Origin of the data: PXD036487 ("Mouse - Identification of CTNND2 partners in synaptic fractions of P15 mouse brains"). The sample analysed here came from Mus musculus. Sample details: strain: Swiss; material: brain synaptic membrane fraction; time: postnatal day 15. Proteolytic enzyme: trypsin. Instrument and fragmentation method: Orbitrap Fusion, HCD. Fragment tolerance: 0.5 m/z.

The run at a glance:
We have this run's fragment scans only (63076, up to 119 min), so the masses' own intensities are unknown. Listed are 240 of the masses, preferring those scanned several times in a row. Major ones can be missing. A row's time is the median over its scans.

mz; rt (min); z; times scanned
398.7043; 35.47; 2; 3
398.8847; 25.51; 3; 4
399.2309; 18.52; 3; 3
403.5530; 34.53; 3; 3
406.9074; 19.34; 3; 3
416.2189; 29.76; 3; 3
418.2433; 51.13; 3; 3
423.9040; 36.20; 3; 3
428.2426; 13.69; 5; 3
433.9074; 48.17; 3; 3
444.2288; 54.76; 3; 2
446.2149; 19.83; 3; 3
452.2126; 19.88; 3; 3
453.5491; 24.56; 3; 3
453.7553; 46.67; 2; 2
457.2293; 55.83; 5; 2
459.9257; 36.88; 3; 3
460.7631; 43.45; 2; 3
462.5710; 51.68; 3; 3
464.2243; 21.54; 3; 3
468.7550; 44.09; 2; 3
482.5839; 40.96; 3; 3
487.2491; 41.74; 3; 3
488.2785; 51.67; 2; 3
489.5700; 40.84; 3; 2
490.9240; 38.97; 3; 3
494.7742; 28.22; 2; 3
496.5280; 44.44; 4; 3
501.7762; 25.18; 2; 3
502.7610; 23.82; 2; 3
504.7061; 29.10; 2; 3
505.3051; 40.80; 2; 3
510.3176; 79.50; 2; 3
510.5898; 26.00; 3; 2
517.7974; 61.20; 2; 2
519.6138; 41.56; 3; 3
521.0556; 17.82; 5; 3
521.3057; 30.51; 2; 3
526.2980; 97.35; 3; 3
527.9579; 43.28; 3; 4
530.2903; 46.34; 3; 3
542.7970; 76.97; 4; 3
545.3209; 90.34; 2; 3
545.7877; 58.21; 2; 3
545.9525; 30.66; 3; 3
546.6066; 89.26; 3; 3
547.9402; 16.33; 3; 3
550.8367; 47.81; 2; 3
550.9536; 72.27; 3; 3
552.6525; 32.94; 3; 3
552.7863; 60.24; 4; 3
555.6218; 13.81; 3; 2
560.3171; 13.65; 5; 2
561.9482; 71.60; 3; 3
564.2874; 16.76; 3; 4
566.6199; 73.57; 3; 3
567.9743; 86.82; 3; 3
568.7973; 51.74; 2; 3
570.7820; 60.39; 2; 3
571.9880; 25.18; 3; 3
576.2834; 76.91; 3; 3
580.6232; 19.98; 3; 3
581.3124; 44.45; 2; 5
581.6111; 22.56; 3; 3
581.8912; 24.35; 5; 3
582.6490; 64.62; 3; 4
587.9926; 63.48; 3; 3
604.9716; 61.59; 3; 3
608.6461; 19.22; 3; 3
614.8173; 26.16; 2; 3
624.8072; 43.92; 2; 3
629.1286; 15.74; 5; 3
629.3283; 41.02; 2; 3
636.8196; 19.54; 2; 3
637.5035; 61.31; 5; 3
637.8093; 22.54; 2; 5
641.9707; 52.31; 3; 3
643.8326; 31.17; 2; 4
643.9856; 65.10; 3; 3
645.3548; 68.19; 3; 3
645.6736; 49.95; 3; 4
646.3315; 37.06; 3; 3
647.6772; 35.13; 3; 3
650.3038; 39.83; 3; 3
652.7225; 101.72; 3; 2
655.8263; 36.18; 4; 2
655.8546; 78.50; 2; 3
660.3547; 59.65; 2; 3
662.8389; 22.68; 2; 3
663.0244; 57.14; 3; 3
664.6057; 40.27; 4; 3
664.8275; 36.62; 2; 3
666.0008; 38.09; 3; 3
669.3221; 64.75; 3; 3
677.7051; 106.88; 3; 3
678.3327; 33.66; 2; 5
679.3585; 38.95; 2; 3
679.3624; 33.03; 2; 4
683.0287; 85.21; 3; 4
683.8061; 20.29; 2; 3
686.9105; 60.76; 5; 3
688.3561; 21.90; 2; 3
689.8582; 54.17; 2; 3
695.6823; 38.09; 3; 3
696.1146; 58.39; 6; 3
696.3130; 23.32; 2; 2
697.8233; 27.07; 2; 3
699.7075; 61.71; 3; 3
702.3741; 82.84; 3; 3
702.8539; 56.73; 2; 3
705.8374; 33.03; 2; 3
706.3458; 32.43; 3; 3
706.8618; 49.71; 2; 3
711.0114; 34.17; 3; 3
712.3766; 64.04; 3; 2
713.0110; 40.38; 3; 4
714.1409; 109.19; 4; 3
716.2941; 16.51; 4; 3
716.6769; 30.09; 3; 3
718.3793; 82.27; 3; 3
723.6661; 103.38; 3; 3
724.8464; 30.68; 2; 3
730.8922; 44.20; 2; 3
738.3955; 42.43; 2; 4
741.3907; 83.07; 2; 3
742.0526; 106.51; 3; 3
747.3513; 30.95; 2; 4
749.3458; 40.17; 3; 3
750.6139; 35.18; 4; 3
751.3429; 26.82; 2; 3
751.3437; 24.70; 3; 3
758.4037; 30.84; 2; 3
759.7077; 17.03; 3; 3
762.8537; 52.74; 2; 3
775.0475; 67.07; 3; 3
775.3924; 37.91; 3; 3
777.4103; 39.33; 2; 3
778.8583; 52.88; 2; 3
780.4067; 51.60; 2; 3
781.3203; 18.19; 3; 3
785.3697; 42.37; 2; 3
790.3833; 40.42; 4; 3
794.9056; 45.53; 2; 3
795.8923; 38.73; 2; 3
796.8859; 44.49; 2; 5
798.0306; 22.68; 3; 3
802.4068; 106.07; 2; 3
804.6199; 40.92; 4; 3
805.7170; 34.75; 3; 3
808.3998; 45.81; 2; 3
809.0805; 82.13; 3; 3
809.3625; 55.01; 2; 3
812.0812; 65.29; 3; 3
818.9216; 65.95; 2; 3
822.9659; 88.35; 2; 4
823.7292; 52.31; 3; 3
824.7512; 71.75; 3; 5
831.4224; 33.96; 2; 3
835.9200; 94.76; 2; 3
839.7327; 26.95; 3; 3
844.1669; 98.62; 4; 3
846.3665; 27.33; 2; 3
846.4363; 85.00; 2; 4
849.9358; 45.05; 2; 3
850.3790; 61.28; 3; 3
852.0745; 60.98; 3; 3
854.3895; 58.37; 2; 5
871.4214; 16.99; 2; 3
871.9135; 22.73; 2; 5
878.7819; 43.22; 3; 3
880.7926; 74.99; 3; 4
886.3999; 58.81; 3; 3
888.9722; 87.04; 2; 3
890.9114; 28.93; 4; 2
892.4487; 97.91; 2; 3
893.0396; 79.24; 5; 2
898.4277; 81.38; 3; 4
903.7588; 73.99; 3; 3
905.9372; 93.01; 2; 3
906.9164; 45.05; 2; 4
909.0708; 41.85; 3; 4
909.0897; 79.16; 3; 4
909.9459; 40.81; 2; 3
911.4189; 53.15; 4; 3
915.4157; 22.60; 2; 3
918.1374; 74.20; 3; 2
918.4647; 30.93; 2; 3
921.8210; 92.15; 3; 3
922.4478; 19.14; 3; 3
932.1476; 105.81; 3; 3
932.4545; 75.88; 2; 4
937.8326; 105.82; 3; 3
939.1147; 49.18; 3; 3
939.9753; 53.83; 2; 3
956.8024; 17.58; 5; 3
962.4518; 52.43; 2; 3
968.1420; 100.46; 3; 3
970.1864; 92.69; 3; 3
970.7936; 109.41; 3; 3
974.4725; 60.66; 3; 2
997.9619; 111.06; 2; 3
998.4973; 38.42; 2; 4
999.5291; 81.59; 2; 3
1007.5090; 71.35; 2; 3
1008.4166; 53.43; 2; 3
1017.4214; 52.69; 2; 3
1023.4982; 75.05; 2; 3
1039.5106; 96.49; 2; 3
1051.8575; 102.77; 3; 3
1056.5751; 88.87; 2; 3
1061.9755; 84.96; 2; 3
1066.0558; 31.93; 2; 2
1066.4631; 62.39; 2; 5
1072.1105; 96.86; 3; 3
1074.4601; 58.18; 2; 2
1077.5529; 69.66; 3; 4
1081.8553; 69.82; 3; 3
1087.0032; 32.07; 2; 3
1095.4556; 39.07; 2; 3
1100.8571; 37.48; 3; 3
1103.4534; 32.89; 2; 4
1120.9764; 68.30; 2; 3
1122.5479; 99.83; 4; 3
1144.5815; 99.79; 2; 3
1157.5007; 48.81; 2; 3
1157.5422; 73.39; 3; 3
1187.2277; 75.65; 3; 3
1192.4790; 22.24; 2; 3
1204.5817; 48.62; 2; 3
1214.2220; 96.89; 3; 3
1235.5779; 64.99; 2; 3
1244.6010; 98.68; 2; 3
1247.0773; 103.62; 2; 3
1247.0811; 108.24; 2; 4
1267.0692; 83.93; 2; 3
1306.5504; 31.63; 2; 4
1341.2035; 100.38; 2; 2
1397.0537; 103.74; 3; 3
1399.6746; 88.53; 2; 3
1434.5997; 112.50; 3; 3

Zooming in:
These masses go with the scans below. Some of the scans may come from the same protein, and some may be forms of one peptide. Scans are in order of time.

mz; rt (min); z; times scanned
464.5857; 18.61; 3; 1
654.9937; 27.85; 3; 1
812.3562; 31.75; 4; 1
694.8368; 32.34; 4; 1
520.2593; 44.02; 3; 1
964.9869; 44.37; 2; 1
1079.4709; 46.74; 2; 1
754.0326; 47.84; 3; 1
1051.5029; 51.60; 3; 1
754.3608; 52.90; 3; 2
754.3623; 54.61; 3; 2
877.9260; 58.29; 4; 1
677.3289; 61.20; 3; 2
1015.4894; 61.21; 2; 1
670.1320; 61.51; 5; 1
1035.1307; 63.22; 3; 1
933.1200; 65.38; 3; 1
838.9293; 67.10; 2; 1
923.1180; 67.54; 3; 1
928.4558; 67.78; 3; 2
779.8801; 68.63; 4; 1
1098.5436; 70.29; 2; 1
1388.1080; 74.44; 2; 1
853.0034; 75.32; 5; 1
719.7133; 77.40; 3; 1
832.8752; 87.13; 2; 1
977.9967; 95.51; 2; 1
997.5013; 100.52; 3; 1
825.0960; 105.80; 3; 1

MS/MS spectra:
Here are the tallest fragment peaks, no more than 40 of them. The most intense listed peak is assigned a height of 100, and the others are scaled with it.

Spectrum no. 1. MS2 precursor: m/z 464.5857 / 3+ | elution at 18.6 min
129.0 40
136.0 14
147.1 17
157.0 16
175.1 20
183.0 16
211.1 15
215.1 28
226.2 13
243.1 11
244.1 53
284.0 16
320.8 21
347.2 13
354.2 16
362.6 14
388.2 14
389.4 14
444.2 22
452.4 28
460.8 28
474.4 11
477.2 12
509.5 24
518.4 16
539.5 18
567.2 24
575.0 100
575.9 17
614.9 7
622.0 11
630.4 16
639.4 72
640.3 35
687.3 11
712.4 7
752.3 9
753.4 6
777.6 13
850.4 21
Peptide matches:
1) LNHSYHPVSLPK (near certain)
Source protein: Ubiquitin carboxyl-terminal hydrolase CYLD (Cyld, Q80TQ2)
Assignments:
129.0 40 y1-H2O
136.0 14 imm Y
147.1 17 y1
157.0 16 ?
175.1 20 ?
183.0 16 b3 2+
211.1 15 b2-NH3
215.1 28 ?
226.2 13 ?
243.1 11 ?
244.1 53 y2
284.0 16 b7 3+
320.8 21 y6 2+
347.2 13 b3-H2O
354.2 16 ?
362.6 14 ?
388.2 14 ?
389.4 14 ?
444.2 22 y4
452.4 28 ?
460.8 28 ?
474.4 11 ?
477.2 12 ?
509.5 24 b9-H2O 2+
518.4 16 b9 2+
539.5 18 ?
567.2 24 ?
575.0 100 b10 2+
575.9 17 ?
614.9 7 ?
622.0 11 ?
630.4 16 ?
639.4 72 ?
640.3 35 ?
687.3 11 ?
712.4 7 ?
752.3 9 b6
753.4 6 ?
777.6 13 y7
850.4 21 ?

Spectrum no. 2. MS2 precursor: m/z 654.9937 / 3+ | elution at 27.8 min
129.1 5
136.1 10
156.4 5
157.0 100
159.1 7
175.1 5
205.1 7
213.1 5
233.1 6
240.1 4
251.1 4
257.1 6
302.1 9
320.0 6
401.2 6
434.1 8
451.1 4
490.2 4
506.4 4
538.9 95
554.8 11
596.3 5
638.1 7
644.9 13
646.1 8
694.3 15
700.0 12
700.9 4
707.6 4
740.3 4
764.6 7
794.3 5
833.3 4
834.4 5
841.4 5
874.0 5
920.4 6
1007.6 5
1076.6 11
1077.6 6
Peptide matches:
1) TMSVQQPDPPAANPKPER (near certain)
Source protein: Membrane-associated phosphatidylinositol transfer protein 3 (Pitpnm3, Q3UHE1)
Assignments:
129.1 5 ?
136.1 10 ?
156.4 5 ?
157.0 100 y1-H2O
159.1 7 ?
175.1 5 y1
205.1 7 a2
213.1 5 ?
233.1 6 b2
240.1 4 ?
251.1 4 ?
257.1 6 ?
302.1 9 b3-H2O
320.0 6 b3
401.2 6 ?
434.1 8 ?
451.1 4 ?
490.2 4 y9 2+
506.4 4 ?
538.9 95 y10 2+
554.8 11 ?
596.3 5 y11 2+
638.1 7 ?
644.9 13 y12 2+
646.1 8 ?
694.3 15 ?
700.0 12 y13-H2O 2+
700.9 4 ?
707.6 4 ?
740.3 4 y6
764.6 7 ?
794.3 5 ?
833.3 4 ?
834.4 5 ?
841.4 5 ?
874.0 5 ?
920.4 6 ?
1007.6 5 ?
1076.6 11 y10
1077.6 6 y10 isotope

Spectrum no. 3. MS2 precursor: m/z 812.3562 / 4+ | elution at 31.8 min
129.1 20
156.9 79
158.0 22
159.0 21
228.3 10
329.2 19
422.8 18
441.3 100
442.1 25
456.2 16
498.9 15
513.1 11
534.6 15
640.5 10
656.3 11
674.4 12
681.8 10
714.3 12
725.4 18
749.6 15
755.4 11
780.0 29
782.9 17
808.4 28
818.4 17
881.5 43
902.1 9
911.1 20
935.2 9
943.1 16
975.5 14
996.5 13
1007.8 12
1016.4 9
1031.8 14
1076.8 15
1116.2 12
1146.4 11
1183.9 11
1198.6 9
Peptide matches:
1) DAKEMQDKAESESDGQAEETADPQSLHSGR (near certain)
Source protein: Eukaryotic translation initiation factor 4 gamma 3 (Eif4g3, Q80XI3)
Assignments:
129.1 20 ?
156.9 79 y1-H2O
158.0 22 ?
159.0 21 ?
228.3 10 ?
329.2 19 ?
422.8 18 ?
441.3 100 y8 2+
442.1 25 ?
456.2 16 y4
498.9 15 y9 2+
513.1 11 ?
534.6 15 y10 2+
640.5 10 ?
656.3 11 y6
674.4 12 ?
681.8 10 b12 2+
714.3 12 ?
725.4 18 b13 2+
749.6 15 y14 2+
755.4 11 ?
780.0 29 ?
782.9 17 b14 2+
808.4 28 ?
818.4 17 b7
881.5 43 y8
902.1 9 b17-H2O 2+
911.1 20 b17 2+
935.2 9 y26 3+
943.1 16 y18 2+
975.5 14 b18 2+
996.5 13 y9
1007.8 12 y19 2+
1016.4 9 ?
1031.8 14 ?
1076.8 15 ?
1116.2 12 ?
1146.4 11 b10
1183.9 11 b22 2+
1198.6 9 ?

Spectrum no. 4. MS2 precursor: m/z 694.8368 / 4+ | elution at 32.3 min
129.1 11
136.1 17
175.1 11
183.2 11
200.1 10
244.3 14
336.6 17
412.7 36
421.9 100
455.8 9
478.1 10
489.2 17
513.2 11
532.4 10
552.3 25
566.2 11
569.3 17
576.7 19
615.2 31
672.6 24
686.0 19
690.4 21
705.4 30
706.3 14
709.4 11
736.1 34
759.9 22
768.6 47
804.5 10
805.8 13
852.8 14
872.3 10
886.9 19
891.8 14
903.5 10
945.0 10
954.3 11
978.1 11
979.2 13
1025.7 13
Peptide matches: unassigned

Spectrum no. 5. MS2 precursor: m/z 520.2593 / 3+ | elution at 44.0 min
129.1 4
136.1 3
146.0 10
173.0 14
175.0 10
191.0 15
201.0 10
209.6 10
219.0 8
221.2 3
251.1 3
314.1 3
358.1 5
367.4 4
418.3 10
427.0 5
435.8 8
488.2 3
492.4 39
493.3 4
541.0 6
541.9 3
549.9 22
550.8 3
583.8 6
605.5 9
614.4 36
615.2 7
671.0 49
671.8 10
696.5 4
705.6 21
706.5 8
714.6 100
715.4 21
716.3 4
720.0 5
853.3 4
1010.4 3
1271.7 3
Peptide matches:
1) MSLEDLHSLDSRR (near certain)
Source protein: Ubiquitin carboxyl-terminal hydrolase CYLD (Cyld, Q80TQ2)
Assignments:
129.1 4 ?
136.1 3 ?
146.0 10 ?
173.0 14 ?
175.0 10 y1
191.0 15 a2
201.0 10 b2-H2O
209.6 10 y3 2+
219.0 8 b2
221.2 3 ?
251.1 3 ?
314.1 3 ?
358.1 5 y6-H2O 2+
367.4 4 y6 2+
418.3 10 y3
427.0 5 ?
435.8 8 y7 2+
488.2 3 ?
492.4 39 y8 2+
493.3 4 ?
541.0 6 y9-H2O 2+
541.9 3 ?
549.9 22 y9 2+
550.8 3 ?
583.8 6 ?
605.5 9 y10-H2O 2+
614.4 36 y10 2+
615.2 7 ?
671.0 49 y11 2+
671.8 10 ?
696.5 4 ?
705.6 21 y12-H2O 2+
706.5 8 ?
714.6 100 y12 2+
715.4 21 ?
716.3 4 ?
720.0 5 ?
853.3 4 y7-NH3
1010.4 3 ?
1271.7 3 ?

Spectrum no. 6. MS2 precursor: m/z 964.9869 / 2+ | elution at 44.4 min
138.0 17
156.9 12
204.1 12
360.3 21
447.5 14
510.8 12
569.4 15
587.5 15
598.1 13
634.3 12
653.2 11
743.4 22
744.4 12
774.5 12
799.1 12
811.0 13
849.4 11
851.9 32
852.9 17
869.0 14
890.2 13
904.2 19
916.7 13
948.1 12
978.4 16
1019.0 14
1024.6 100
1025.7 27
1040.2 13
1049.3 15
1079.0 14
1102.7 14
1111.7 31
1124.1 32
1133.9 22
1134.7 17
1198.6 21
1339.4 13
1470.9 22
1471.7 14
Peptide matches:
1) GSSQVGSQSSPPSPSTGLLR (very likely)
Source protein: Ubiquitin carboxyl-terminal hydrolase 43 (Usp43, Q8BUM9)
Assignments:
138.0 17 ?
156.9 12 ?
204.1 12 a3
360.3 21 b4
447.5 14 ?
510.8 12 ?
569.4 15 ?
587.5 15 ?
598.1 13 ?
634.3 12 ?
653.2 11 ?
743.4 22 y7
744.4 12 y7 isotope
774.5 12 ?
799.1 12 ?
811.0 13 ?
849.4 11 y17 2+
851.9 32 ?
852.9 17 ?
869.0 14 ?
890.2 13 ?
904.2 19 ?
916.7 13 ?
948.1 12 ?
978.4 16 ?
1019.0 14 ?
1024.6 100 y10
1025.7 27 y10 isotope
1040.2 13 ?
1049.3 15 ?
1079.0 14 ?
1102.7 14 ?
1111.7 31 y11
1124.1 32 ?
1133.9 22 ?
1134.7 17 ?
1198.6 21 y12
1339.4 13 ?
1470.9 22 y15
1471.7 14 ?

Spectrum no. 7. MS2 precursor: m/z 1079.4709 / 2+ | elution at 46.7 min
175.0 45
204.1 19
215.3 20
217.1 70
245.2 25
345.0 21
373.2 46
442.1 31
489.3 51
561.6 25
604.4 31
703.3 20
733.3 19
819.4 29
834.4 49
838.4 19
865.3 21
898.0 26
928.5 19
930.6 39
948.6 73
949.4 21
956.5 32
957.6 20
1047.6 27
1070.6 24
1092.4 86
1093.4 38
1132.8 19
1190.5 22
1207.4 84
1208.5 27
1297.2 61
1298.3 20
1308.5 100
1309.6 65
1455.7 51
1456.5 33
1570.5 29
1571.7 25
Peptide matches:
1) IMQSQDFTDGSNTEDSNLR (near certain)
Source protein: Early estrogen-induced gene 1 protein (Eeig1, Q78T81)
Assignments:
175.0 45 y1
204.1 19 ?
215.3 20 ?
217.1 70 a2
245.2 25 b2
345.0 21 a3
373.2 46 b3
442.1 31 b4-H2O
489.3 51 y4
561.6 25 ?
604.4 31 y5
703.3 20 b6
733.3 19 y6
819.4 29 ?
834.4 49 y7
838.4 19 ?
865.3 21 ?
898.0 26 ?
928.5 19 ?
930.6 39 ?
948.6 73 y8
949.4 21 y8 isotope
956.5 32 ?
957.6 20 ?
1047.6 27 ?
1070.6 24 precursor-H2O 2+
1092.4 86 y10
1093.4 38 y10 isotope
1132.8 19 ?
1190.5 22 y11-NH3
1207.4 84 y11
1208.5 27 y11 isotope
1297.2 61 ?
1298.3 20 ?
1308.5 100 y12
1309.6 65 y12 isotope
1455.7 51 y13
1456.5 33 ?
1570.5 29 y14
1571.7 25 y14 isotope

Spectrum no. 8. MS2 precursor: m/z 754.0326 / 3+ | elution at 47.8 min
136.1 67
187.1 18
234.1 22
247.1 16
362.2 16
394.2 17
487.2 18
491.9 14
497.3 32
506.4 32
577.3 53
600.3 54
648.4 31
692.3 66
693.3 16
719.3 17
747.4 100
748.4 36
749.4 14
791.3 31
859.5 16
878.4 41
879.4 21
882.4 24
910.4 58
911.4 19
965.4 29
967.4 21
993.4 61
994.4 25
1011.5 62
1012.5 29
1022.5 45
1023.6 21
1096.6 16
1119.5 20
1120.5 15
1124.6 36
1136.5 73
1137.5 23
Peptide matches:
1) NRSELFYTLNGSSVDSQQSK (near certain)
Source protein: Ubiquitin carboxyl-terminal hydrolase CYLD (Cyld, Q80TQ2)
Assignments:
136.1 67 imm Y
187.1 18 ?
234.1 22 y2
247.1 16 ?
362.2 16 y3
394.2 17 ?
487.2 18 b4
491.9 14 ?
497.3 32 ?
506.4 32 b8 2+
577.3 53 y5
600.3 54 b5
648.4 31 b11 2+
692.3 66 y6
693.3 16 y6 isotope
719.3 17 a6
747.4 100 b6
748.4 36 b6 isotope
749.4 14 ?
791.3 31 y7
859.5 16 ?
878.4 41 y8
879.4 21 y8 isotope
882.4 24 a7
910.4 58 b7
911.4 19 b7 isotope
965.4 29 y9
967.4 21 ?
993.4 61 b8-H2O
994.4 25 ?
1011.5 62 b8
1012.5 29 b8 isotope
1022.5 45 y10
1023.6 21 y10 isotope
1096.6 16 a9
1119.5 20 y11-NH3
1120.5 15 y11-NH3 isotope
1124.6 36 b9
1136.5 73 y11
1137.5 23 y11 isotope

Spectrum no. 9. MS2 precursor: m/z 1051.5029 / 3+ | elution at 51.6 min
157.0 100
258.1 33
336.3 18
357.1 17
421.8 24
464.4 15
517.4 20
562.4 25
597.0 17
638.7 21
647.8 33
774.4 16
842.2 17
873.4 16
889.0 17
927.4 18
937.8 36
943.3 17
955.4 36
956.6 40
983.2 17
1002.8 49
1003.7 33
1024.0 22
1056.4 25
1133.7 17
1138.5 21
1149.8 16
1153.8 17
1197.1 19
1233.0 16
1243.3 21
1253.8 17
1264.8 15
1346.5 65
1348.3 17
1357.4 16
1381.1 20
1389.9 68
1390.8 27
Peptide matches:
1) STSVSGEIYTLEHNDGSQSDTAVGTVGAGGKK (very likely)
Source protein: Regulating synaptic membrane exocytosis protein 1 (Rims1, Q99NE5)
Assignments:
157.0 100 ?
258.1 33 b3-H2O or y2-NH3
336.3 18 ?
357.1 17 b4-H2O
421.8 24 ?
464.4 15 ?
517.4 20 y6
562.4 25 ?
597.0 17 ?
638.7 21 ?
647.8 33 ?
774.4 16 y9
842.2 17 ?
873.4 16 y10
889.0 17 ?
927.4 18 ?
937.8 36 ?
943.3 17 y20 2+
955.4 36 ?
956.6 40 ?
983.2 17 ?
1002.8 49 b31 3+
1003.7 33 ?
1024.0 22 ?
1056.4 25 ?
1133.7 17 ?
1138.5 21 b11
1149.8 16 ?
1153.8 17 ?
1197.1 19 ?
1233.0 16 ?
1243.3 21 ?
1253.8 17 ?
1264.8 15 ?
1346.5 65 y27 2+
1348.3 17 ?
1357.4 16 ?
1381.1 20 y28-NH3 2+ or y28-H2O 2+
1389.9 68 y28 2+
1390.8 27 ?

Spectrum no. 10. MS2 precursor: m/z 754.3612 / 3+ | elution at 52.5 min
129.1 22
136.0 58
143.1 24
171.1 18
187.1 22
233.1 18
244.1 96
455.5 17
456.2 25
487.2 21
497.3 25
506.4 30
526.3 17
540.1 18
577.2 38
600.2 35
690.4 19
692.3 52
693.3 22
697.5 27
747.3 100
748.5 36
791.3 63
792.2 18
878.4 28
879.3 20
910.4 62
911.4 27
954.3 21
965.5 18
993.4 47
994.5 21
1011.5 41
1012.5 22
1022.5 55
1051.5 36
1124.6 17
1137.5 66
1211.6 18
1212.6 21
Against scan 8, the neutral mass is about 0.99 Da heavier. Recurring here: that scan's b8 2+, b9, y5, y6, y7, y8, y9 and y10.
Peptide matches:
1) NRSELFYTLN[+0.9840]GSSVDSQQSK (very likely)
Source protein: Ubiquitin carboxyl-terminal hydrolase CYLD (Cyld, Q80TQ2)
Assignments:
129.1 22 y1-H2O
136.0 58 imm Y
143.1 24 ?
171.1 18 ?
187.1 22 ?
233.1 18 ?
244.1 96 b4 2+
455.5 17 ?
456.2 25 b7 2+
487.2 21 b4
497.3 25 ?
506.4 30 b8 2+
526.3 17 ?
540.1 18 ?
577.2 38 y5
600.2 35 b5
690.4 19 ?
692.3 52 y6
693.3 22 y6 isotope
697.5 27 ?
747.3 100 b6
748.5 36 b6 isotope
791.3 63 y7
792.2 18 y7 isotope
878.4 28 y8
879.3 20 y8 isotope
910.4 62 b7
911.4 27 b7 isotope
954.3 21 ?
965.5 18 y9
993.4 47 b8-H2O
994.5 21 ?
1011.5 41 b8
1012.5 22 b8 isotope
1022.5 55 y10
1051.5 36 ?
1124.6 17 b9
1137.5 66 y11
1211.6 18 a10
1212.6 21 ?

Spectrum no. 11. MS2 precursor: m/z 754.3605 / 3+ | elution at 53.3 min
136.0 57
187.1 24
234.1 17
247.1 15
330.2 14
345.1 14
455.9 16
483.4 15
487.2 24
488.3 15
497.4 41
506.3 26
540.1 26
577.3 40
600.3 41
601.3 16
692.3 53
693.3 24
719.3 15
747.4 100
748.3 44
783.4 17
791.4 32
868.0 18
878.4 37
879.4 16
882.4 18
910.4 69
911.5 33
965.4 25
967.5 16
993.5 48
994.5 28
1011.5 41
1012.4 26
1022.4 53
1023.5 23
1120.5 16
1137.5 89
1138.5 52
The same precursor as scan 10. The peaks in common include that scan's b8 2+, y5, y6, y7, y8, y9, y10 and y11.
Peptide matches:
1) NRSELFYTLN[+0.9840]GSSVDSQQSK (very likely)
Source protein: Ubiquitin carboxyl-terminal hydrolase CYLD (Cyld, Q80TQ2)
Assignments:
136.0 57 imm Y
187.1 24 ?
234.1 17 y2
247.1 15 ?
330.2 14 a3
345.1 14 y3-NH3
455.9 16 b7 2+
483.4 15 y9 2+
487.2 24 b4
488.3 15 ?
497.4 41 ?
506.3 26 b8 2+
540.1 26 ?
577.3 40 y5
600.3 41 b5
601.3 16 b5 isotope
692.3 53 y6
693.3 24 y6 isotope
719.3 15 a6
747.4 100 b6
748.3 44 b6 isotope
783.4 17 ?
791.4 32 y7
868.0 18 ?
878.4 37 y8
879.4 16 y8 isotope
882.4 18 a7
910.4 69 b7
911.5 33 b7 isotope
965.4 25 y9
967.5 16 ?
993.5 48 b8-H2O
994.5 28 ?
1011.5 41 b8
1012.4 26 b8 isotope
1022.4 53 y10
1023.5 23 y10 isotope
1120.5 16 ?
1137.5 89 y11
1138.5 52 y11 isotope

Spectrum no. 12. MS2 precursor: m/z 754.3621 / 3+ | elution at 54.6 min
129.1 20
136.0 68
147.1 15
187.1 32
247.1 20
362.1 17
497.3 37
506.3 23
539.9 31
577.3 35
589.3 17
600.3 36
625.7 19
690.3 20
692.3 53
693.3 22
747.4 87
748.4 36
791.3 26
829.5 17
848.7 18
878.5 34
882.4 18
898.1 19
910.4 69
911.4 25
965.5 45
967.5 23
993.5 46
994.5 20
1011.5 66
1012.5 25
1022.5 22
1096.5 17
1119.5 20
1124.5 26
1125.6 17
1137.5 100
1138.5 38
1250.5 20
The same precursor as scan 10, but 2 min later. Shared peaks include scan 10's b9, y5, y6, y7, y8, y9, y10 and y11.
Peptide matches:
1) NRSELFYTLN[+0.9840]GSSVDSQQSK (near certain)
Source protein: Ubiquitin carboxyl-terminal hydrolase CYLD (Cyld, Q80TQ2)
Assignments:
129.1 20 y1-H2O
136.0 68 imm Y
147.1 15 y1
187.1 32 ?
247.1 20 ?
362.1 17 y3
497.3 37 ?
506.3 23 b8 2+
539.9 31 ?
577.3 35 y5
589.3 17 ?
600.3 36 b5
625.7 19 y12 2+
690.3 20 ?
692.3 53 y6
693.3 22 y6 isotope
747.4 87 b6
748.4 36 b6 isotope
791.3 26 y7
829.5 17 ?
848.7 18 ?
878.5 34 y8
882.4 18 a7
898.1 19 ?
910.4 69 b7
911.4 25 b7 isotope
965.5 45 y9
967.5 23 ?
993.5 46 b8-H2O
994.5 20 b8-H2O isotope
1011.5 66 b8
1012.5 25 b8 isotope
1022.5 22 y10
1096.5 17 a9
1119.5 20 y11-H2O
1124.5 26 b9
1125.6 17 b9 isotope
1137.5 100 y11
1138.5 38 y11 isotope
1250.5 20 y12

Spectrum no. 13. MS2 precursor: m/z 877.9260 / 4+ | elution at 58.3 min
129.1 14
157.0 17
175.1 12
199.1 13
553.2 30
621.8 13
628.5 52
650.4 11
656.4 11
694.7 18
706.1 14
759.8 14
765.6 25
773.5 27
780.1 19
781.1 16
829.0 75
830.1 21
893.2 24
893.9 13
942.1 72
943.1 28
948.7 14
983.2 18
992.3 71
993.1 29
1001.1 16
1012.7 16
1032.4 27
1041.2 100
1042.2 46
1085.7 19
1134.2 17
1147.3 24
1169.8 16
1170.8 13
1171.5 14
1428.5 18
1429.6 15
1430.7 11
Peptide matches:
1) KEQAGQMPETAAGEPTPEPPRTSSPTS[+79.9663]LPPLAR (long shot)
2) KEQAGQMPETAAGEPTPEPPRTSS[+79.9663]PTSLPPLAR (long shot)
3) KEQAGQMPETAAGEPTPEPPRTSSPT[+79.9663]SLPPLAR (long shot)
4) KEQAGQMPETAAGEPTPEPPRTS[+79.9663]SPTSLPPLAR (long shot)
Source protein: Eukaryotic translation initiation factor 4 gamma 3 (Eif4g3, Q80XI3)
Assignments for the first candidate:
129.1 14 ?
157.0 17 y1-H2O
175.1 12 y1
199.1 13 ?
553.2 30 y5
621.8 13 b12 2+
628.5 52 y17 3+
650.4 11 b13 2+
656.4 11 ?
694.7 18 y19 3+
706.1 14 ?
759.8 14 ?
765.6 25 ?
773.5 27 b7
780.1 19 ?
781.1 16 ?
829.0 75 y15 2+
830.1 21 ?
893.2 24 ?
893.9 13 y16 2+
942.1 72 y17 2+
943.1 28 ?
948.7 14 b27 3+
983.2 18 ?
992.3 71 y18 2+
993.1 29 ?
1001.1 16 ?
1012.7 16 ?
1032.4 27 ?
1041.2 100 y19 2+
1042.2 46 ?
1085.7 19 ?
1134.2 17 y21 2+
1147.3 24 ?
1169.8 16 y22 2+
1170.8 13 ?
1171.5 14 b11
1428.5 18 b14
1429.6 15 b14 isotope
1430.7 11 ?

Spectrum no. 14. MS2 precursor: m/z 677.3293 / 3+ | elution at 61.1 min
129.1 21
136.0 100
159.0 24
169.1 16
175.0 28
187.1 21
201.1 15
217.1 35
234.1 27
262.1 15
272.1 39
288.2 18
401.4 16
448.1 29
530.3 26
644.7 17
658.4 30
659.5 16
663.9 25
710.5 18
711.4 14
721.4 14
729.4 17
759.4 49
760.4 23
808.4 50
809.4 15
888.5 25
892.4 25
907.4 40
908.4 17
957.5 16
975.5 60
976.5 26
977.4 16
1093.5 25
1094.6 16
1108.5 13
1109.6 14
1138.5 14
Peptide matches:
1) EKNDIEYYSETQELLR (near certain)
Source protein: Ubiquitin carboxyl-terminal hydrolase CYLD (Cyld, Q80TQ2)
Assignments:
129.1 21 ?
136.0 100 imm Y
159.0 24 ?
169.1 16 ?
175.0 28 y1
187.1 21 b3 2+
201.1 15 y3 2+
217.1 35 ?
234.1 27 ?
262.1 15 ?
272.1 39 ?
288.2 18 y2
401.4 16 y3
448.1 29 ?
530.3 26 y4
644.7 17 ?
658.4 30 y5
659.5 16 y5 isotope
663.9 25 ?
710.5 18 ?
711.4 14 ?
721.4 14 ?
729.4 17 b6
759.4 49 y6
760.4 23 y6 isotope
808.4 50 ?
809.4 15 ?
888.5 25 y7
892.4 25 b7
907.4 40 ?
908.4 17 ?
957.5 16 y8-H2O
975.5 60 y8
976.5 26 y8 isotope
977.4 16 ?
1093.5 25 ?
1094.6 16 ?
1108.5 13 ?
1109.6 14 ?
1138.5 14 y9

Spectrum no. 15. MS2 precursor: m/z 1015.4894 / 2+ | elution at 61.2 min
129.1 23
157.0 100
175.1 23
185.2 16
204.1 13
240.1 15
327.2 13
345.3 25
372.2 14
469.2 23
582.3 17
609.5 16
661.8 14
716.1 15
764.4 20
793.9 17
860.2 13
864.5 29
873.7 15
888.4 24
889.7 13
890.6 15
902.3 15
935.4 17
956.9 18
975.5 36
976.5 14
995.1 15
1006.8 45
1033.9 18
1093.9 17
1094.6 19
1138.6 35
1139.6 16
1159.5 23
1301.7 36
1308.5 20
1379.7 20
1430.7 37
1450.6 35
The same neutral mass as scan 14, at another charge and at about the same time. Recurring here: that scan's y1, y7, y8 and y9.
Peptide matches:
1) EKNDIEYYSETQELLR (very likely)
Source protein: Ubiquitin carboxyl-terminal hydrolase CYLD (Cyld, Q80TQ2)
Assignments:
129.1 23 ?
157.0 100 ?
175.1 23 y1
185.2 16 ?
204.1 13 ?
240.1 15 b2-H2O
327.2 13 ?
345.3 25 ?
372.2 14 b3
469.2 23 b4-H2O
582.3 17 b5-H2O
609.5 16 ?
661.8 14 ?
716.1 15 y11 2+
764.4 20 ?
793.9 17 ?
860.2 13 ?
864.5 29 a7
873.7 15 ?
888.4 24 y7
889.7 13 ?
890.6 15 ?
902.3 15 ?
935.4 17 ?
956.9 18 ?
975.5 36 y8
976.5 14 y8 isotope
995.1 15 ?
1006.8 45 precursor-H2O 2+
1033.9 18 ?
1093.9 17 ?
1094.6 19 ?
1138.6 35 y9
1139.6 16 y9 isotope
1159.5 23 ?
1301.7 36 y10
1308.5 20 ?
1379.7 20 ?
1430.7 37 y11
1450.6 35 ?

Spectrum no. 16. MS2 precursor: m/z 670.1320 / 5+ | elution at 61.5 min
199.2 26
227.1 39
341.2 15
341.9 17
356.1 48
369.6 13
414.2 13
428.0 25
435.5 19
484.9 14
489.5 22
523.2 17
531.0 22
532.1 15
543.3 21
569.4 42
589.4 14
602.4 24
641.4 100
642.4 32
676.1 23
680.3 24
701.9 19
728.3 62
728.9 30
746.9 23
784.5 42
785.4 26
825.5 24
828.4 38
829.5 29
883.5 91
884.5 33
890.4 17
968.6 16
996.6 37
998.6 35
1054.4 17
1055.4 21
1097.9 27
Peptide matches:
1) TRPTILGSGLPEEPDQSLSSPEEVFHSGHSR (very likely)
Source protein: Early estrogen-induced gene 1 protein (Eeig1, Q78T81)
Assignments:
199.2 26 ?
227.1 39 ?
341.2 15 ?
341.9 17 b6 2+
356.1 48 ?
369.6 13 ?
414.2 13 y7 2+ or b8 2+
428.0 25 ?
435.5 19 ?
484.9 14 ?
489.5 22 ?
523.2 17 ?
531.0 22 ?
532.1 15 ?
543.3 21 y5
569.4 42 b5
589.4 14 ?
602.4 24 ?
641.4 100 y11 2+
642.4 32 ?
676.1 23 ?
680.3 24 y6
701.9 19 ?
728.3 62 y13 2+
728.9 30 ?
746.9 23 ?
784.5 42 y21 3+
785.4 26 ?
825.5 24 ?
828.4 38 y15 2+
829.5 29 ?
883.5 91 b9
884.5 33 b9 isotope
890.4 17 b17 2+
968.6 16 a10
996.6 37 b10
998.6 35 y18 2+
1054.4 17 ?
1055.4 21 y9
1097.9 27 ?

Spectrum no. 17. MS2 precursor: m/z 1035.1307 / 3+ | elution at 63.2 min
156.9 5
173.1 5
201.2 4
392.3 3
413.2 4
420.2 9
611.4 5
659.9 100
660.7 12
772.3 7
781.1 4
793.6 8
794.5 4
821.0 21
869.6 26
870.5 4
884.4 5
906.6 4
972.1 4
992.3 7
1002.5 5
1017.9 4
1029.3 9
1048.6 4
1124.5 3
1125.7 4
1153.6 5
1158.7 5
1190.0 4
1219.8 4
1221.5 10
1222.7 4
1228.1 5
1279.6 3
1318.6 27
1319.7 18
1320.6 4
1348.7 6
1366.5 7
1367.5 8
Peptide matches:
1) SLTEMSSDFGHSSPPPQPPSMNSLSSENR (very likely)
Source protein: Ubiquitin carboxyl-terminal hydrolase CYLD (Cyld, Q80TQ2)
Assignments:
156.9 5 ?
173.1 5 a2
201.2 4 b2
392.3 3 ?
413.2 4 b4-H2O
420.2 9 ?
611.4 5 y11 2+
659.9 100 y12 2+
660.7 12 ?
772.3 7 ?
781.1 4 b15 2+
793.6 8 ?
794.5 4 ?
821.0 21 y15 2+
869.6 26 y16 2+
870.5 4 ?
884.4 5 b17-H2O 2+
906.6 4 y8
972.1 4 ?
992.3 7 ?
1002.5 5 ?
1017.9 4 ?
1029.3 9 precursor-H2O 3+
1048.6 4 ?
1124.5 3 y10
1125.7 4 ?
1153.6 5 ?
1158.7 5 ?
1190.0 4 ?
1219.8 4 ?
1221.5 10 y11
1222.7 4 y11 isotope
1228.1 5 y23 2+
1279.6 3 b12
1318.6 27 y12
1319.7 18 y12 isotope
1320.6 4 ?
1348.7 6 ?
1366.5 7 b13
1367.5 8 b13 isotope

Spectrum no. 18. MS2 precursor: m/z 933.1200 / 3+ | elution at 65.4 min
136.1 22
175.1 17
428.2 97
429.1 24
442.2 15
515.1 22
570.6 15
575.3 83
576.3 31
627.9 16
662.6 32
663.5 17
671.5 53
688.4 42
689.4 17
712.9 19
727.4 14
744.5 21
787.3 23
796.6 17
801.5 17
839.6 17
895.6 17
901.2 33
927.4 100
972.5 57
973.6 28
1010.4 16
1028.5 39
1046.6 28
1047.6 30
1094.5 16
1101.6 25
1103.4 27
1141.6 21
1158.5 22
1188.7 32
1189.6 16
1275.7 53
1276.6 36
Peptide matches:
1) QPSRESTDGSINSYSSEGNLIFPGVR (very likely)
Source protein: Regulating synaptic membrane exocytosis protein 1 (Rims1, Q99NE5)
Assignments:
136.1 22 imm Y
175.1 17 y1
428.2 97 y4
429.1 24 y4 isotope
442.2 15 ?
515.1 22 ?
570.6 15 ?
575.3 83 y5
576.3 31 y5 isotope
627.9 16 ?
662.6 32 ?
663.5 17 ?
671.5 53 ?
688.4 42 y6
689.4 17 y6 isotope
712.9 19 ?
727.4 14 ?
744.5 21 ?
787.3 23 ?
796.6 17 b15-H2O 2+
801.5 17 y7
839.6 17 ?
895.6 17 ?
901.2 33 ?
927.4 100 precursor-H2O 3+
972.5 57 y9
973.6 28 y9 isotope
1010.4 16 ?
1028.5 39 ?
1046.6 28 b20-H2O 2+
1047.6 30 ?
1094.5 16 ?
1101.6 25 y10
1103.4 27 ?
1141.6 21 b11-NH3
1158.5 22 b11
1188.7 32 y11
1189.6 16 y11 isotope
1275.7 53 y12
1276.6 36 y12 isotope

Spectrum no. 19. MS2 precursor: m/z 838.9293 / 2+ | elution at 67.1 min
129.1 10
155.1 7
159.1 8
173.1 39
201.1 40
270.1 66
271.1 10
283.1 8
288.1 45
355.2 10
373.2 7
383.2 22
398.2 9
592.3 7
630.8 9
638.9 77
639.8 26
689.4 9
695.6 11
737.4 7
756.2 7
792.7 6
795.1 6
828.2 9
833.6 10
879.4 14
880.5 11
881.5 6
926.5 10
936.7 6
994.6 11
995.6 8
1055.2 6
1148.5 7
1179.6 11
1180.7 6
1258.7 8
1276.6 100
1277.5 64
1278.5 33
Peptide matches:
1) SISIPGQDSSLQLTCK (near certain)
Source protein: Early estrogen-induced gene 1 protein (Eeig1, Q78T81)
Assignments:
129.1 10 y1-H2O
155.1 7 ?
159.1 8 ?
173.1 39 a2
201.1 40 b2
270.1 66 b3-H2O
271.1 10 ?
283.1 8 ?
288.1 45 b3
355.2 10 ?
373.2 7 a4
383.2 22 b4-H2O
398.2 9 ?
592.3 7 y5
630.8 9 ?
638.9 77 y12 2+
639.8 26 ?
689.4 9 ?
695.6 11 y13 2+
737.4 7 ?
756.2 7 ?
792.7 6 ?
795.1 6 ?
828.2 9 ?
833.6 10 ?
879.4 14 y8
880.5 11 ?
881.5 6 ?
926.5 10 ?
936.7 6 ?
994.6 11 y9
995.6 8 y9 isotope
1055.2 6 ?
1148.5 7 ?
1179.6 11 y11
1180.7 6 y11 isotope
1258.7 8 y12-H2O
1276.6 100 y12
1277.5 64 y12 isotope
1278.5 33 ?

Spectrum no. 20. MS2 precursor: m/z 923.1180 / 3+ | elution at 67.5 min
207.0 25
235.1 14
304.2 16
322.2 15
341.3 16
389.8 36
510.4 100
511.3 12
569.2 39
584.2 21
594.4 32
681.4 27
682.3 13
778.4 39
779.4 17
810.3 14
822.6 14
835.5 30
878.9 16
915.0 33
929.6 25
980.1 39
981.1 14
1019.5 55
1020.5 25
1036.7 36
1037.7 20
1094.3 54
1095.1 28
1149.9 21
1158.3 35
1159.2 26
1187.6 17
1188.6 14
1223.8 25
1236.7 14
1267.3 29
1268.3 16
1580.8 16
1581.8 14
Peptide matches:
1) SFSMQDLTTIRGDGAPAPSGPPPPGTGR (near certain)
Source protein: Receptor expression-enhancing protein 1 (Reep1, Q8BGH4)
Assignments:
207.0 25 a2
235.1 14 b2
304.2 16 b3-H2O
322.2 15 b3
341.3 16 y7 2+
389.8 36 y8 2+
510.4 100 y11 2+
511.3 12 ?
569.2 39 ?
584.2 21 y6
594.4 32 y13 2+
681.4 27 y7
682.3 13 y7 isotope
778.4 39 y8
779.4 17 y8 isotope
810.3 14 ?
822.6 14 y18 2+
835.5 30 y9
878.9 16 y19 2+
915.0 33 ?
929.6 25 y20 2+
980.1 39 y21 2+
981.1 14 ?
1019.5 55 y11
1020.5 25 y11 isotope
1036.7 36 y22 2+
1037.7 20 ?
1094.3 54 y23 2+
1095.1 28 ?
1149.9 21 ?
1158.3 35 y24 2+
1159.2 26 ?
1187.6 17 y13
1188.6 14 y13 isotope
1223.8 25 y25 2+
1236.7 14 ?
1267.3 29 y26 2+
1268.3 16 ?
1580.8 16 b15
1581.8 14 b15 isotope

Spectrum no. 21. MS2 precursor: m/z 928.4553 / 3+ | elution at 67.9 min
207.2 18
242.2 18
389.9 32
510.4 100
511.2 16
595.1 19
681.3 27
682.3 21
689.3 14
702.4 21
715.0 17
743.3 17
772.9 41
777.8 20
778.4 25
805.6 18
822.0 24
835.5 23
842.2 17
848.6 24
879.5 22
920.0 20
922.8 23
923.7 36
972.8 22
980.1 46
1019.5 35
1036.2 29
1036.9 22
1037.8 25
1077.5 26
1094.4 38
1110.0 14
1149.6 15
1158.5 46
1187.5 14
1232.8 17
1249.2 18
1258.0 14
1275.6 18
Compared with scan 20, the neutral mass is about 16.01 Da heavier. The peaks in common include that scan's y9, y11, y11 2+, y13, y21 2+, y22 2+, y23 2+ and y24 2+. Moved by the same mass, divided by the ion's charge: scan 20's y26 2+ to 1275.6.
Peptide matches:
1) SFSM[+15.9949]QDLTTIRGDGAPAPSGPPPPGTGR (very likely)
Source protein: Receptor expression-enhancing protein 1 (Reep1, Q8BGH4)
Assignments:
207.2 18 a2
242.2 18 ?
389.9 32 y8 2+ or y4
510.4 100 y11 2+
511.2 16 ?
595.1 19 ?
681.3 27 y7
682.3 21 ?
689.3 14 ?
702.4 21 ?
715.0 17 ?
743.3 17 ?
772.9 41 ?
777.8 20 ?
778.4 25 y8
805.6 18 ?
822.0 24 ?
835.5 23 y9
842.2 17 ?
848.6 24 ?
879.5 22 ?
920.0 20 ?
922.8 23 ?
923.7 36 ?
972.8 22 ?
980.1 46 y21 2+
1019.5 35 y11
1036.2 29 ?
1036.9 22 y22 2+
1037.8 25 ?
1077.5 26 ?
1094.4 38 y23 2+
1110.0 14 ?
1149.6 15 ?
1158.5 46 y24 2+
1187.5 14 y13
1232.8 17 ?
1249.2 18 ?
1258.0 14 ?
1275.6 18 y26 2+

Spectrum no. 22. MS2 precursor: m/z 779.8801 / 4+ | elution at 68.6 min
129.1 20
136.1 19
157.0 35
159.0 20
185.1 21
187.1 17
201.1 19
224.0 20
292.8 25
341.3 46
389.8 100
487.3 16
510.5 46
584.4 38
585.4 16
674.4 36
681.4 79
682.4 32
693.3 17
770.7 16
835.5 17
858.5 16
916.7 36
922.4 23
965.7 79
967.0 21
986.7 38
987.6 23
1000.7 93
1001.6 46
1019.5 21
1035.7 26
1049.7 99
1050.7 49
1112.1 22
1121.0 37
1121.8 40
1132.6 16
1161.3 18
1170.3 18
Peptide matches:
1) LRSFS[+79.9663]MQDLTTIRGDGAPAPSGPPPPGTGR (long shot)
2) LRSFSMQDLT[+79.9663]TIRGDGAPAPSGPPPPGTGR (long shot)
3) LRS[+79.9663]FSMQDLTTIRGDGAPAPSGPPPPGTGR (long shot)
4) LRSFSMQDLTT[+79.9663]IRGDGAPAPSGPPPPGTGR (long shot)
Source protein: Receptor expression-enhancing protein 1 (Reep1, Q8BGH4), if the peptide is right
Assignments for the first candidate:
129.1 20 ?
136.1 19 b2 2+
157.0 35 ?
159.0 20 ?
185.1 21 ?
187.1 17 ?
201.1 19 ?
224.0 20 ?
292.8 25 y6 2+
341.3 46 y7 2+
389.8 100 y8 2+
487.3 16 y5
510.5 46 y11 2+
584.4 38 y6
585.4 16 y6 isotope
674.4 36 ?
681.4 79 y7
682.4 32 y7 isotope
693.3 17 ?
770.7 16 ?
835.5 17 y9
858.5 16 ?
916.7 36 b17-H3PO4 2+
922.4 23 y10
965.7 79 b17 2+
967.0 21 ?
986.7 38 ?
987.6 23 ?
1000.7 93 b19-H3PO4 2+
1001.6 46 ?
1019.5 21 y11
1035.7 26 ?
1049.7 99 b19 2+
1050.7 49 ?
1112.1 22 ?
1121.0 37 b22-H3PO4 2+
1121.8 40 ?
1132.6 16 b21-H2O 2+
1161.3 18 b22-H2O 2+
1170.3 18 b22 2+

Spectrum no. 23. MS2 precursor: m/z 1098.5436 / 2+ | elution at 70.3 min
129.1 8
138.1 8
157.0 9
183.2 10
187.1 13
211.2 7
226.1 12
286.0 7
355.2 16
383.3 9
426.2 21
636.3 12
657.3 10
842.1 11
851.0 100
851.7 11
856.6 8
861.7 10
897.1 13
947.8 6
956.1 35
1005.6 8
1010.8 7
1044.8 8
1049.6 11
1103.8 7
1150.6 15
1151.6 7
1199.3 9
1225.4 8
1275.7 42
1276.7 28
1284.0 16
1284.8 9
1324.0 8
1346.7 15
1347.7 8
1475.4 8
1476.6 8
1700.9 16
Peptide matches:
1) SVVPLPQEAPESTTSTYSFR (very likely)
Source protein: Neurotensin receptor type 2 (Ntsr2, P70310)
Assignments:
129.1 8 ?
138.1 8 ?
157.0 9 ?
183.2 10 ?
187.1 13 b2
211.2 7 ?
226.1 12 ?
286.0 7 ?
355.2 16 a4
383.3 9 b4
426.2 21 ?
636.3 12 ?
657.3 10 ?
842.1 11 y15-H2O 2+
851.0 100 y15 2+
851.7 11 ?
856.6 8 ?
861.7 10 y7
897.1 13 ?
947.8 6 ?
956.1 35 y17 2+
1005.6 8 y18 2+
1010.8 7 ?
1044.8 8 ?
1049.6 11 y9
1103.8 7 ?
1150.6 15 ?
1151.6 7 ?
1199.3 9 ?
1225.4 8 ?
1275.7 42 y11
1276.7 28 y11 isotope
1284.0 16 ?
1284.8 9 ?
1324.0 8 ?
1346.7 15 y12
1347.7 8 y12 isotope
1475.4 8 ?
1476.6 8 ?
1700.9 16 y15

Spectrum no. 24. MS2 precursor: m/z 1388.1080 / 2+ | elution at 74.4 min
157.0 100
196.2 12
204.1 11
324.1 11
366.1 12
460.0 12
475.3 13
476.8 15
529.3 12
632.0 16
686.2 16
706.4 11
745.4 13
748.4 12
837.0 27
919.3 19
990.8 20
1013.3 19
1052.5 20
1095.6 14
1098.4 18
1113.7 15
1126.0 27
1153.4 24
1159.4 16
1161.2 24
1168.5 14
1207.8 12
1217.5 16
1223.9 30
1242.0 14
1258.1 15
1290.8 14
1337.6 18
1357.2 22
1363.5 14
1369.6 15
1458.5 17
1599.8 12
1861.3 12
Peptide matches: unknown

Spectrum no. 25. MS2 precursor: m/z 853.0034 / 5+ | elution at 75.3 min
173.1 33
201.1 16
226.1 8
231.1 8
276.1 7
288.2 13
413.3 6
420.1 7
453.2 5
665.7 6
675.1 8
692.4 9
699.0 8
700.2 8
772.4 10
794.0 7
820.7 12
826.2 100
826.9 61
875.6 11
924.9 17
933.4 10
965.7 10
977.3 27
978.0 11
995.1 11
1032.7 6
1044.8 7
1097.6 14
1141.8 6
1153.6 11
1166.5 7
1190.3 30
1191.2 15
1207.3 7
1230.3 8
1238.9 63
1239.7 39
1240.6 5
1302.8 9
Compared with scan 17, the neutral mass is about 1157.61 Da heavier. Shared peaks include scan 17's b2. Shifted by that mass, divided by the ion's charge: that scan's y11 2+ to 1190.3 (y21 2+ here), y12 2+ to 1238.9 (y22 2+ here).
Peptide matches:
1) SLTEMSSDFGHSSPPPQPPSMNSLSSENRFHSLPFSLTK (very likely)
Source protein: Ubiquitin carboxyl-terminal hydrolase CYLD (Cyld, Q80TQ2)
Assignments:
173.1 33 a2
201.1 16 b2
226.1 8 ?
231.1 8 y2-NH3
276.1 7 ?
288.2 13 ?
413.3 6 b4-H2O
420.1 7 ?
453.2 5 ?
665.7 6 ?
675.1 8 ?
692.4 9 y6
699.0 8 ?
700.2 8 ?
772.4 10 ?
794.0 7 y21 3+
820.7 12 ?
826.2 100 y22 3+
826.9 61 ?
875.6 11 y15 2+
924.9 17 ?
933.4 10 ?
965.7 10 ?
977.3 27 ?
978.0 11 ?
995.1 11 y27 3+
1032.7 6 y18 2+
1044.8 7 ?
1097.6 14 ?
1141.8 6 y20 2+
1153.6 11 ?
1166.5 7 ?
1190.3 30 y21 2+
1191.2 15 ?
1207.3 7 ?
1230.3 8 ?
1238.9 63 y22 2+
1239.7 39 ?
1240.6 5 ?
1302.8 9 y23 2+

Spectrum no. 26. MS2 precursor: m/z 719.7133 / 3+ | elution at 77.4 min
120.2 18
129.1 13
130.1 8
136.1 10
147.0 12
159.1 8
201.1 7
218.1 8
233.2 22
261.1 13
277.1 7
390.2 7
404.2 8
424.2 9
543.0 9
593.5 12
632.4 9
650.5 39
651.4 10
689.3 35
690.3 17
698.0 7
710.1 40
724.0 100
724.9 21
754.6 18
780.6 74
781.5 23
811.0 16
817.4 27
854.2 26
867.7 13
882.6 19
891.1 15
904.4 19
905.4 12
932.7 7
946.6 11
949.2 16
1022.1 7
Peptide matches:
1) IFYLLLQECSVTDKQTQK (near certain)
Source protein: Ubiquitin carboxyl-terminal hydrolase CYLD (Cyld, Q80TQ2)
Assignments:
120.2 18 imm F
129.1 13 y1-H2O
130.1 8 ?
136.1 10 imm Y
147.0 12 y1
159.1 8 ?
201.1 7 ?
218.1 8 ?
233.2 22 a2
261.1 13 b2
277.1 7 ?
390.2 7 ?
404.2 8 ?
424.2 9 b3
543.0 9 ?
593.5 12 ?
632.4 9 y5
650.5 39 b5
651.4 10 b5 isotope
689.3 35 ?
690.3 17 ?
698.0 7 y12 2+
710.1 40 ?
724.0 100 ?
724.9 21 ?
754.6 18 y13 2+ or b13-H2O 2+
780.6 74 ?
781.5 23 ?
811.0 16 y14 2+
817.4 27 ?
854.2 26 ?
867.7 13 y15 2+
882.6 19 b15-H2O 2+
891.1 15 ?
904.4 19 ?
905.4 12 ?
932.7 7 ?
946.6 11 ?
949.2 16 y16 2+
1022.1 7 ?

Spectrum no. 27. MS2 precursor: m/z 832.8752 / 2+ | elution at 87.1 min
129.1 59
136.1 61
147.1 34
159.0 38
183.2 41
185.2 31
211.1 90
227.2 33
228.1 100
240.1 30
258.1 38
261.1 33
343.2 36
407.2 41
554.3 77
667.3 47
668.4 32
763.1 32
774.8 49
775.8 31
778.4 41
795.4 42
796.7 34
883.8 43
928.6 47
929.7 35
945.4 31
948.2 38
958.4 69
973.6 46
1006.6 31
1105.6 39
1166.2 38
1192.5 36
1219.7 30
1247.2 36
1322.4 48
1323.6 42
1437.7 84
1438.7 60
Peptide matches:
1) VQDCNFYQIFMEK (near certain)
Source protein: Ubiquitin carboxyl-terminal hydrolase CYLD (Cyld, Q80TQ2)
Assignments:
129.1 59 y1-H2O
136.1 61 imm Y
147.1 34 y1
159.0 38 ?
183.2 41 ?
185.2 31 ?
211.1 90 b2-NH3
227.2 33 ?
228.1 100 b2
240.1 30 ?
258.1 38 ?
261.1 33 ?
343.2 36 b3
407.2 41 y3
554.3 77 y4
667.3 47 y5
668.4 32 ?
763.1 32 ?
774.8 49 ?
775.8 31 ?
778.4 41 ?
795.4 42 y6
796.7 34 ?
883.8 43 ?
928.6 47 ?
929.7 35 ?
945.4 31 ?
948.2 38 ?
958.4 69 y7
973.6 46 ?
1006.6 31 ?
1105.6 39 y8
1166.2 38 ?
1192.5 36 ?
1219.7 30 y9
1247.2 36 ?
1322.4 48 y10
1323.6 42 ?
1437.7 84 y11
1438.7 60 y11 isotope

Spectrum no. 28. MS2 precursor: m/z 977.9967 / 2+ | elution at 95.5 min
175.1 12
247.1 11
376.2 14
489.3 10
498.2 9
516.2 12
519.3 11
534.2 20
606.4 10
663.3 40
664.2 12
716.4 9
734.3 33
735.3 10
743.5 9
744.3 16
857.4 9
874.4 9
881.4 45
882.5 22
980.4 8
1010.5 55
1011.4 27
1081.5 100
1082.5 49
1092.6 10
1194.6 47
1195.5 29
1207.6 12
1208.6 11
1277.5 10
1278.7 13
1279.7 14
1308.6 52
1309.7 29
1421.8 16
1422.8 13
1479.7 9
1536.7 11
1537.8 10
Peptide matches:
1) LGFTDLNLAEFAGSGSTVR (near certain)
Source protein: Early estrogen-induced gene 1 protein (Eeig1, Q78T81)
Assignments:
175.1 12 y1
247.1 11 ?
376.2 14 ?
489.3 10 ?
498.2 9 ?
516.2 12 b5-H2O
519.3 11 y5
534.2 20 b5
606.4 10 y6
663.3 40 y7
664.2 12 y7 isotope
716.4 9 y8-H2O
734.3 33 y8
735.3 10 y8 isotope
743.5 9 b7-H2O
744.3 16 b7-NH3
857.4 9 b8-NH3
874.4 9 b8
881.4 45 y9
882.5 22 y9 isotope
980.4 8 ?
1010.5 55 y10
1011.4 27 y10 isotope
1081.5 100 y11
1082.5 49 y11 isotope
1092.6 10 ?
1194.6 47 y12
1195.5 29 y12 isotope
1207.6 12 ?
1208.6 11 ?
1277.5 10 ?
1278.7 13 ?
1279.7 14 ?
1308.6 52 y13
1309.7 29 y13 isotope
1421.8 16 y14
1422.8 13 y14 isotope
1479.7 9 ?
1536.7 11 y15
1537.8 10 y15 isotope

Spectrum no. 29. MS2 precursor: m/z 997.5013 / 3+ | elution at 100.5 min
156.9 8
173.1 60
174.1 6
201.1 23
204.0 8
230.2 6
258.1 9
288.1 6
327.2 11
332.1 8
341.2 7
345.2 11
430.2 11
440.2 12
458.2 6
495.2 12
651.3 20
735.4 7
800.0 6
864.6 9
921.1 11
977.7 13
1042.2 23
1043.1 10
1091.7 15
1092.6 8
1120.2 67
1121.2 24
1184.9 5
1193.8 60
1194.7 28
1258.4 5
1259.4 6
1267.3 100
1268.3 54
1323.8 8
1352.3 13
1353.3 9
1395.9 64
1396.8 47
Peptide matches:
1) TVSGIFFGVELLEEGRGQGFTDGVYQGK (near certain)
Source protein: Ubiquitin carboxyl-terminal hydrolase CYLD (Cyld, Q80TQ2)
Assignments:
156.9 8 ?
173.1 60 a2
174.1 6 ?
201.1 23 b2
204.0 8 y2
230.2 6 ?
258.1 9 ?
288.1 6 b3
327.2 11 b4-H2O
332.1 8 y3
341.2 7 ?
345.2 11 b4
430.2 11 a5
440.2 12 b5-H2O
458.2 6 b5
495.2 12 y4
651.3 20 y6
735.4 7 y14 2+
800.0 6 y15 2+
864.6 9 y16 2+
921.1 11 y17 2+
977.7 13 y18 2+
1042.2 23 y19 2+
1043.1 10 ?
1091.7 15 y20 2+
1092.6 8 ?
1120.2 67 y21 2+
1121.2 24 ?
1184.9 5 ?
1193.8 60 y22 2+
1194.7 28 ?
1258.4 5 y23-H2O 2+
1259.4 6 ?
1267.3 100 y23 2+
1268.3 54 ?
1323.8 8 y24 2+
1352.3 13 y25 2+
1353.3 9 ?
1395.9 64 y26 2+
1396.8 47 ?

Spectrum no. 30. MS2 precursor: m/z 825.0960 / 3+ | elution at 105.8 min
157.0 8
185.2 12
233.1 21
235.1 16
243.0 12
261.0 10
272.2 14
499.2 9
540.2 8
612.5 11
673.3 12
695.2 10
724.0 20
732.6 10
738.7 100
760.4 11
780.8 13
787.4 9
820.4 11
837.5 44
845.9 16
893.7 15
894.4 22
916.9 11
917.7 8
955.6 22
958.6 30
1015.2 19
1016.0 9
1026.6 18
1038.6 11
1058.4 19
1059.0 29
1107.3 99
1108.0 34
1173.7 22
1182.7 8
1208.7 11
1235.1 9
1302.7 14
Peptide matches:
1) IFPSLELNITDLLEDTPRQCR (near certain)
Source protein: Ubiquitin carboxyl-terminal hydrolase CYLD (Cyld, Q80TQ2)
Assignments:
157.0 8 y1-H2O
185.2 12 ?
233.1 21 a2
235.1 16 ?
243.0 12 b2-H2O
261.0 10 b2 or y2-NH3
272.2 14 ?
499.2 9 ?
540.2 8 b5-H2O
612.5 11 ?
673.3 12 y11 2+
695.2 10 ?
724.0 20 y12 2+
732.6 10 ?
738.7 100 y19 3+
760.4 11 y6
780.8 13 y13 2+
787.4 9 y20 3+
820.4 11 ?
837.5 44 y14 2+
845.9 16 ?
893.7 15 ?
894.4 22 y15 2+
916.9 11 ?
917.7 8 ?
955.6 22 ?
958.6 30 y16 2+
1015.2 19 y17 2+
1016.0 9 ?
1026.6 18 ?
1038.6 11 ?
1058.4 19 ?
1059.0 29 y18 2+
1107.3 99 y19 2+
1108.0 34 ?
1173.7 22 ?
1182.7 8 ?
1208.7 11 ?
1235.1 9 ?
1302.7 14 ?

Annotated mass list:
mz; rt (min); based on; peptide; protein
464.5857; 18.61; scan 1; LNHSYHPVSLPK; Cyld
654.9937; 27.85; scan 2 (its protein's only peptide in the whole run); TMSVQQPDPPAANPKPER; Pitpnm3 (rests on one peptide)
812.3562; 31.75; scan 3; DAKEMQDKAESESDGQAEETADPQSLHSGR; Eif4g3
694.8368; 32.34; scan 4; unlabelled; -
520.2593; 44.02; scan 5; MSLEDLHSLDSRR; Cyld
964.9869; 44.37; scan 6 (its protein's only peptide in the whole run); GSSQVGSQSSPPSPSTGLLR; Usp43 (rests on one peptide)
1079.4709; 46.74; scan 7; IMQSQDFTDGSNTEDSNLR; Eeig1
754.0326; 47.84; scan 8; NRSELFYTLNGSSVDSQQSK; Cyld
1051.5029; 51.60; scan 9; STSVSGEIYTLEHNDGSQSDTAVGTVGAGGKK; Rims1
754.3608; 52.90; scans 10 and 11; NRSELFYTLN[+0.9840]GSSVDSQQSK; Cyld
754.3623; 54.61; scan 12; NRSELFYTLN[+0.9840]GSSVDSQQSK; Cyld
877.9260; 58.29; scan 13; KEQAGQMPETAAGEPTPEPPRTSSPTS[+79.9663]LPPLAR (site uncertain); Eif4g3
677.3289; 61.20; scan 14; EKNDIEYYSETQELLR; Cyld
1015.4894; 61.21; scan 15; EKNDIEYYSETQELLR; Cyld
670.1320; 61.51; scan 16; TRPTILGSGLPEEPDQSLSSPEEVFHSGHSR; Eeig1
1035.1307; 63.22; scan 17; SLTEMSSDFGHSSPPPQPPSMNSLSSENR; Cyld
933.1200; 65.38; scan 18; QPSRESTDGSINSYSSEGNLIFPGVR; Rims1
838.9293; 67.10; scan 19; SISIPGQDSSLQLTCK; Eeig1
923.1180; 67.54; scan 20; SFSMQDLTTIRGDGAPAPSGPPPPGTGR; Reep1
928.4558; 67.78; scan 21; SFSM[+15.9949]QDLTTIRGDGAPAPSGPPPPGTGR; Reep1
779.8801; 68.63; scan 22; LRSFS[+79.9663]MQDLTTIRGDGAPAPSGPPPPGTGR (only a guess); Reep1, if the peptide is right
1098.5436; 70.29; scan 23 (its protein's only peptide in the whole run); SVVPLPQEAPESTTSTYSFR; Ntsr2 (rests on one peptide)
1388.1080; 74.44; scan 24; unlabelled; -
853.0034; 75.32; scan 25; SLTEMSSDFGHSSPPPQPPSMNSLSSENRFHSLPFSLTK; Cyld
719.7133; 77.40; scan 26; IFYLLLQECSVTDKQTQK; Cyld
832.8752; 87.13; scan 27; VQDCNFYQIFMEK; Cyld
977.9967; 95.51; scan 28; LGFTDLNLAEFAGSGSTVR; Eeig1
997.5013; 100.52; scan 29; TVSGIFFGVELLEEGRGQGFTDGVYQGK; Cyld
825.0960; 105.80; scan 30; IFPSLELNITDLLEDTPRQCR; Cyld

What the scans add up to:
- Scans 1, 5, 8, 10, 11, 12, 14, 15, 17, 25, 26, 27, 29 and 30: 10 peptides of Ubiquitin carboxyl-terminal hydrolase CYLD (Cyld, Q80TQ2). These scans cover residues 20-37, 157-184, 347-366, 383-421, 622-637, 705-717, 765-785, 827-838 and 914-926 of its 952 residues.
- Scans 3 and 13: 2 peptides of Eukaryotic translation initiation factor 4 gamma 3 (Eif4g3, Q80XI3). These scans cover residues 244-276 and 460-489 of its 1579 residues.
- Scans 7, 16, 19 and 28: 4 peptides of Early estrogen-induced gene 1 protein (Eeig1, Q78T81). These scans cover residues 100-118, 161-176, 199-229 and 341-359 of its 392 residues.
- Scans 9 and 18: 2 peptides of Regulating synaptic membrane exocytosis protein 1 (Rims1, Q99NE5). These scans cover residues 1169-1200 and 1255-1280 of its 1463 residues.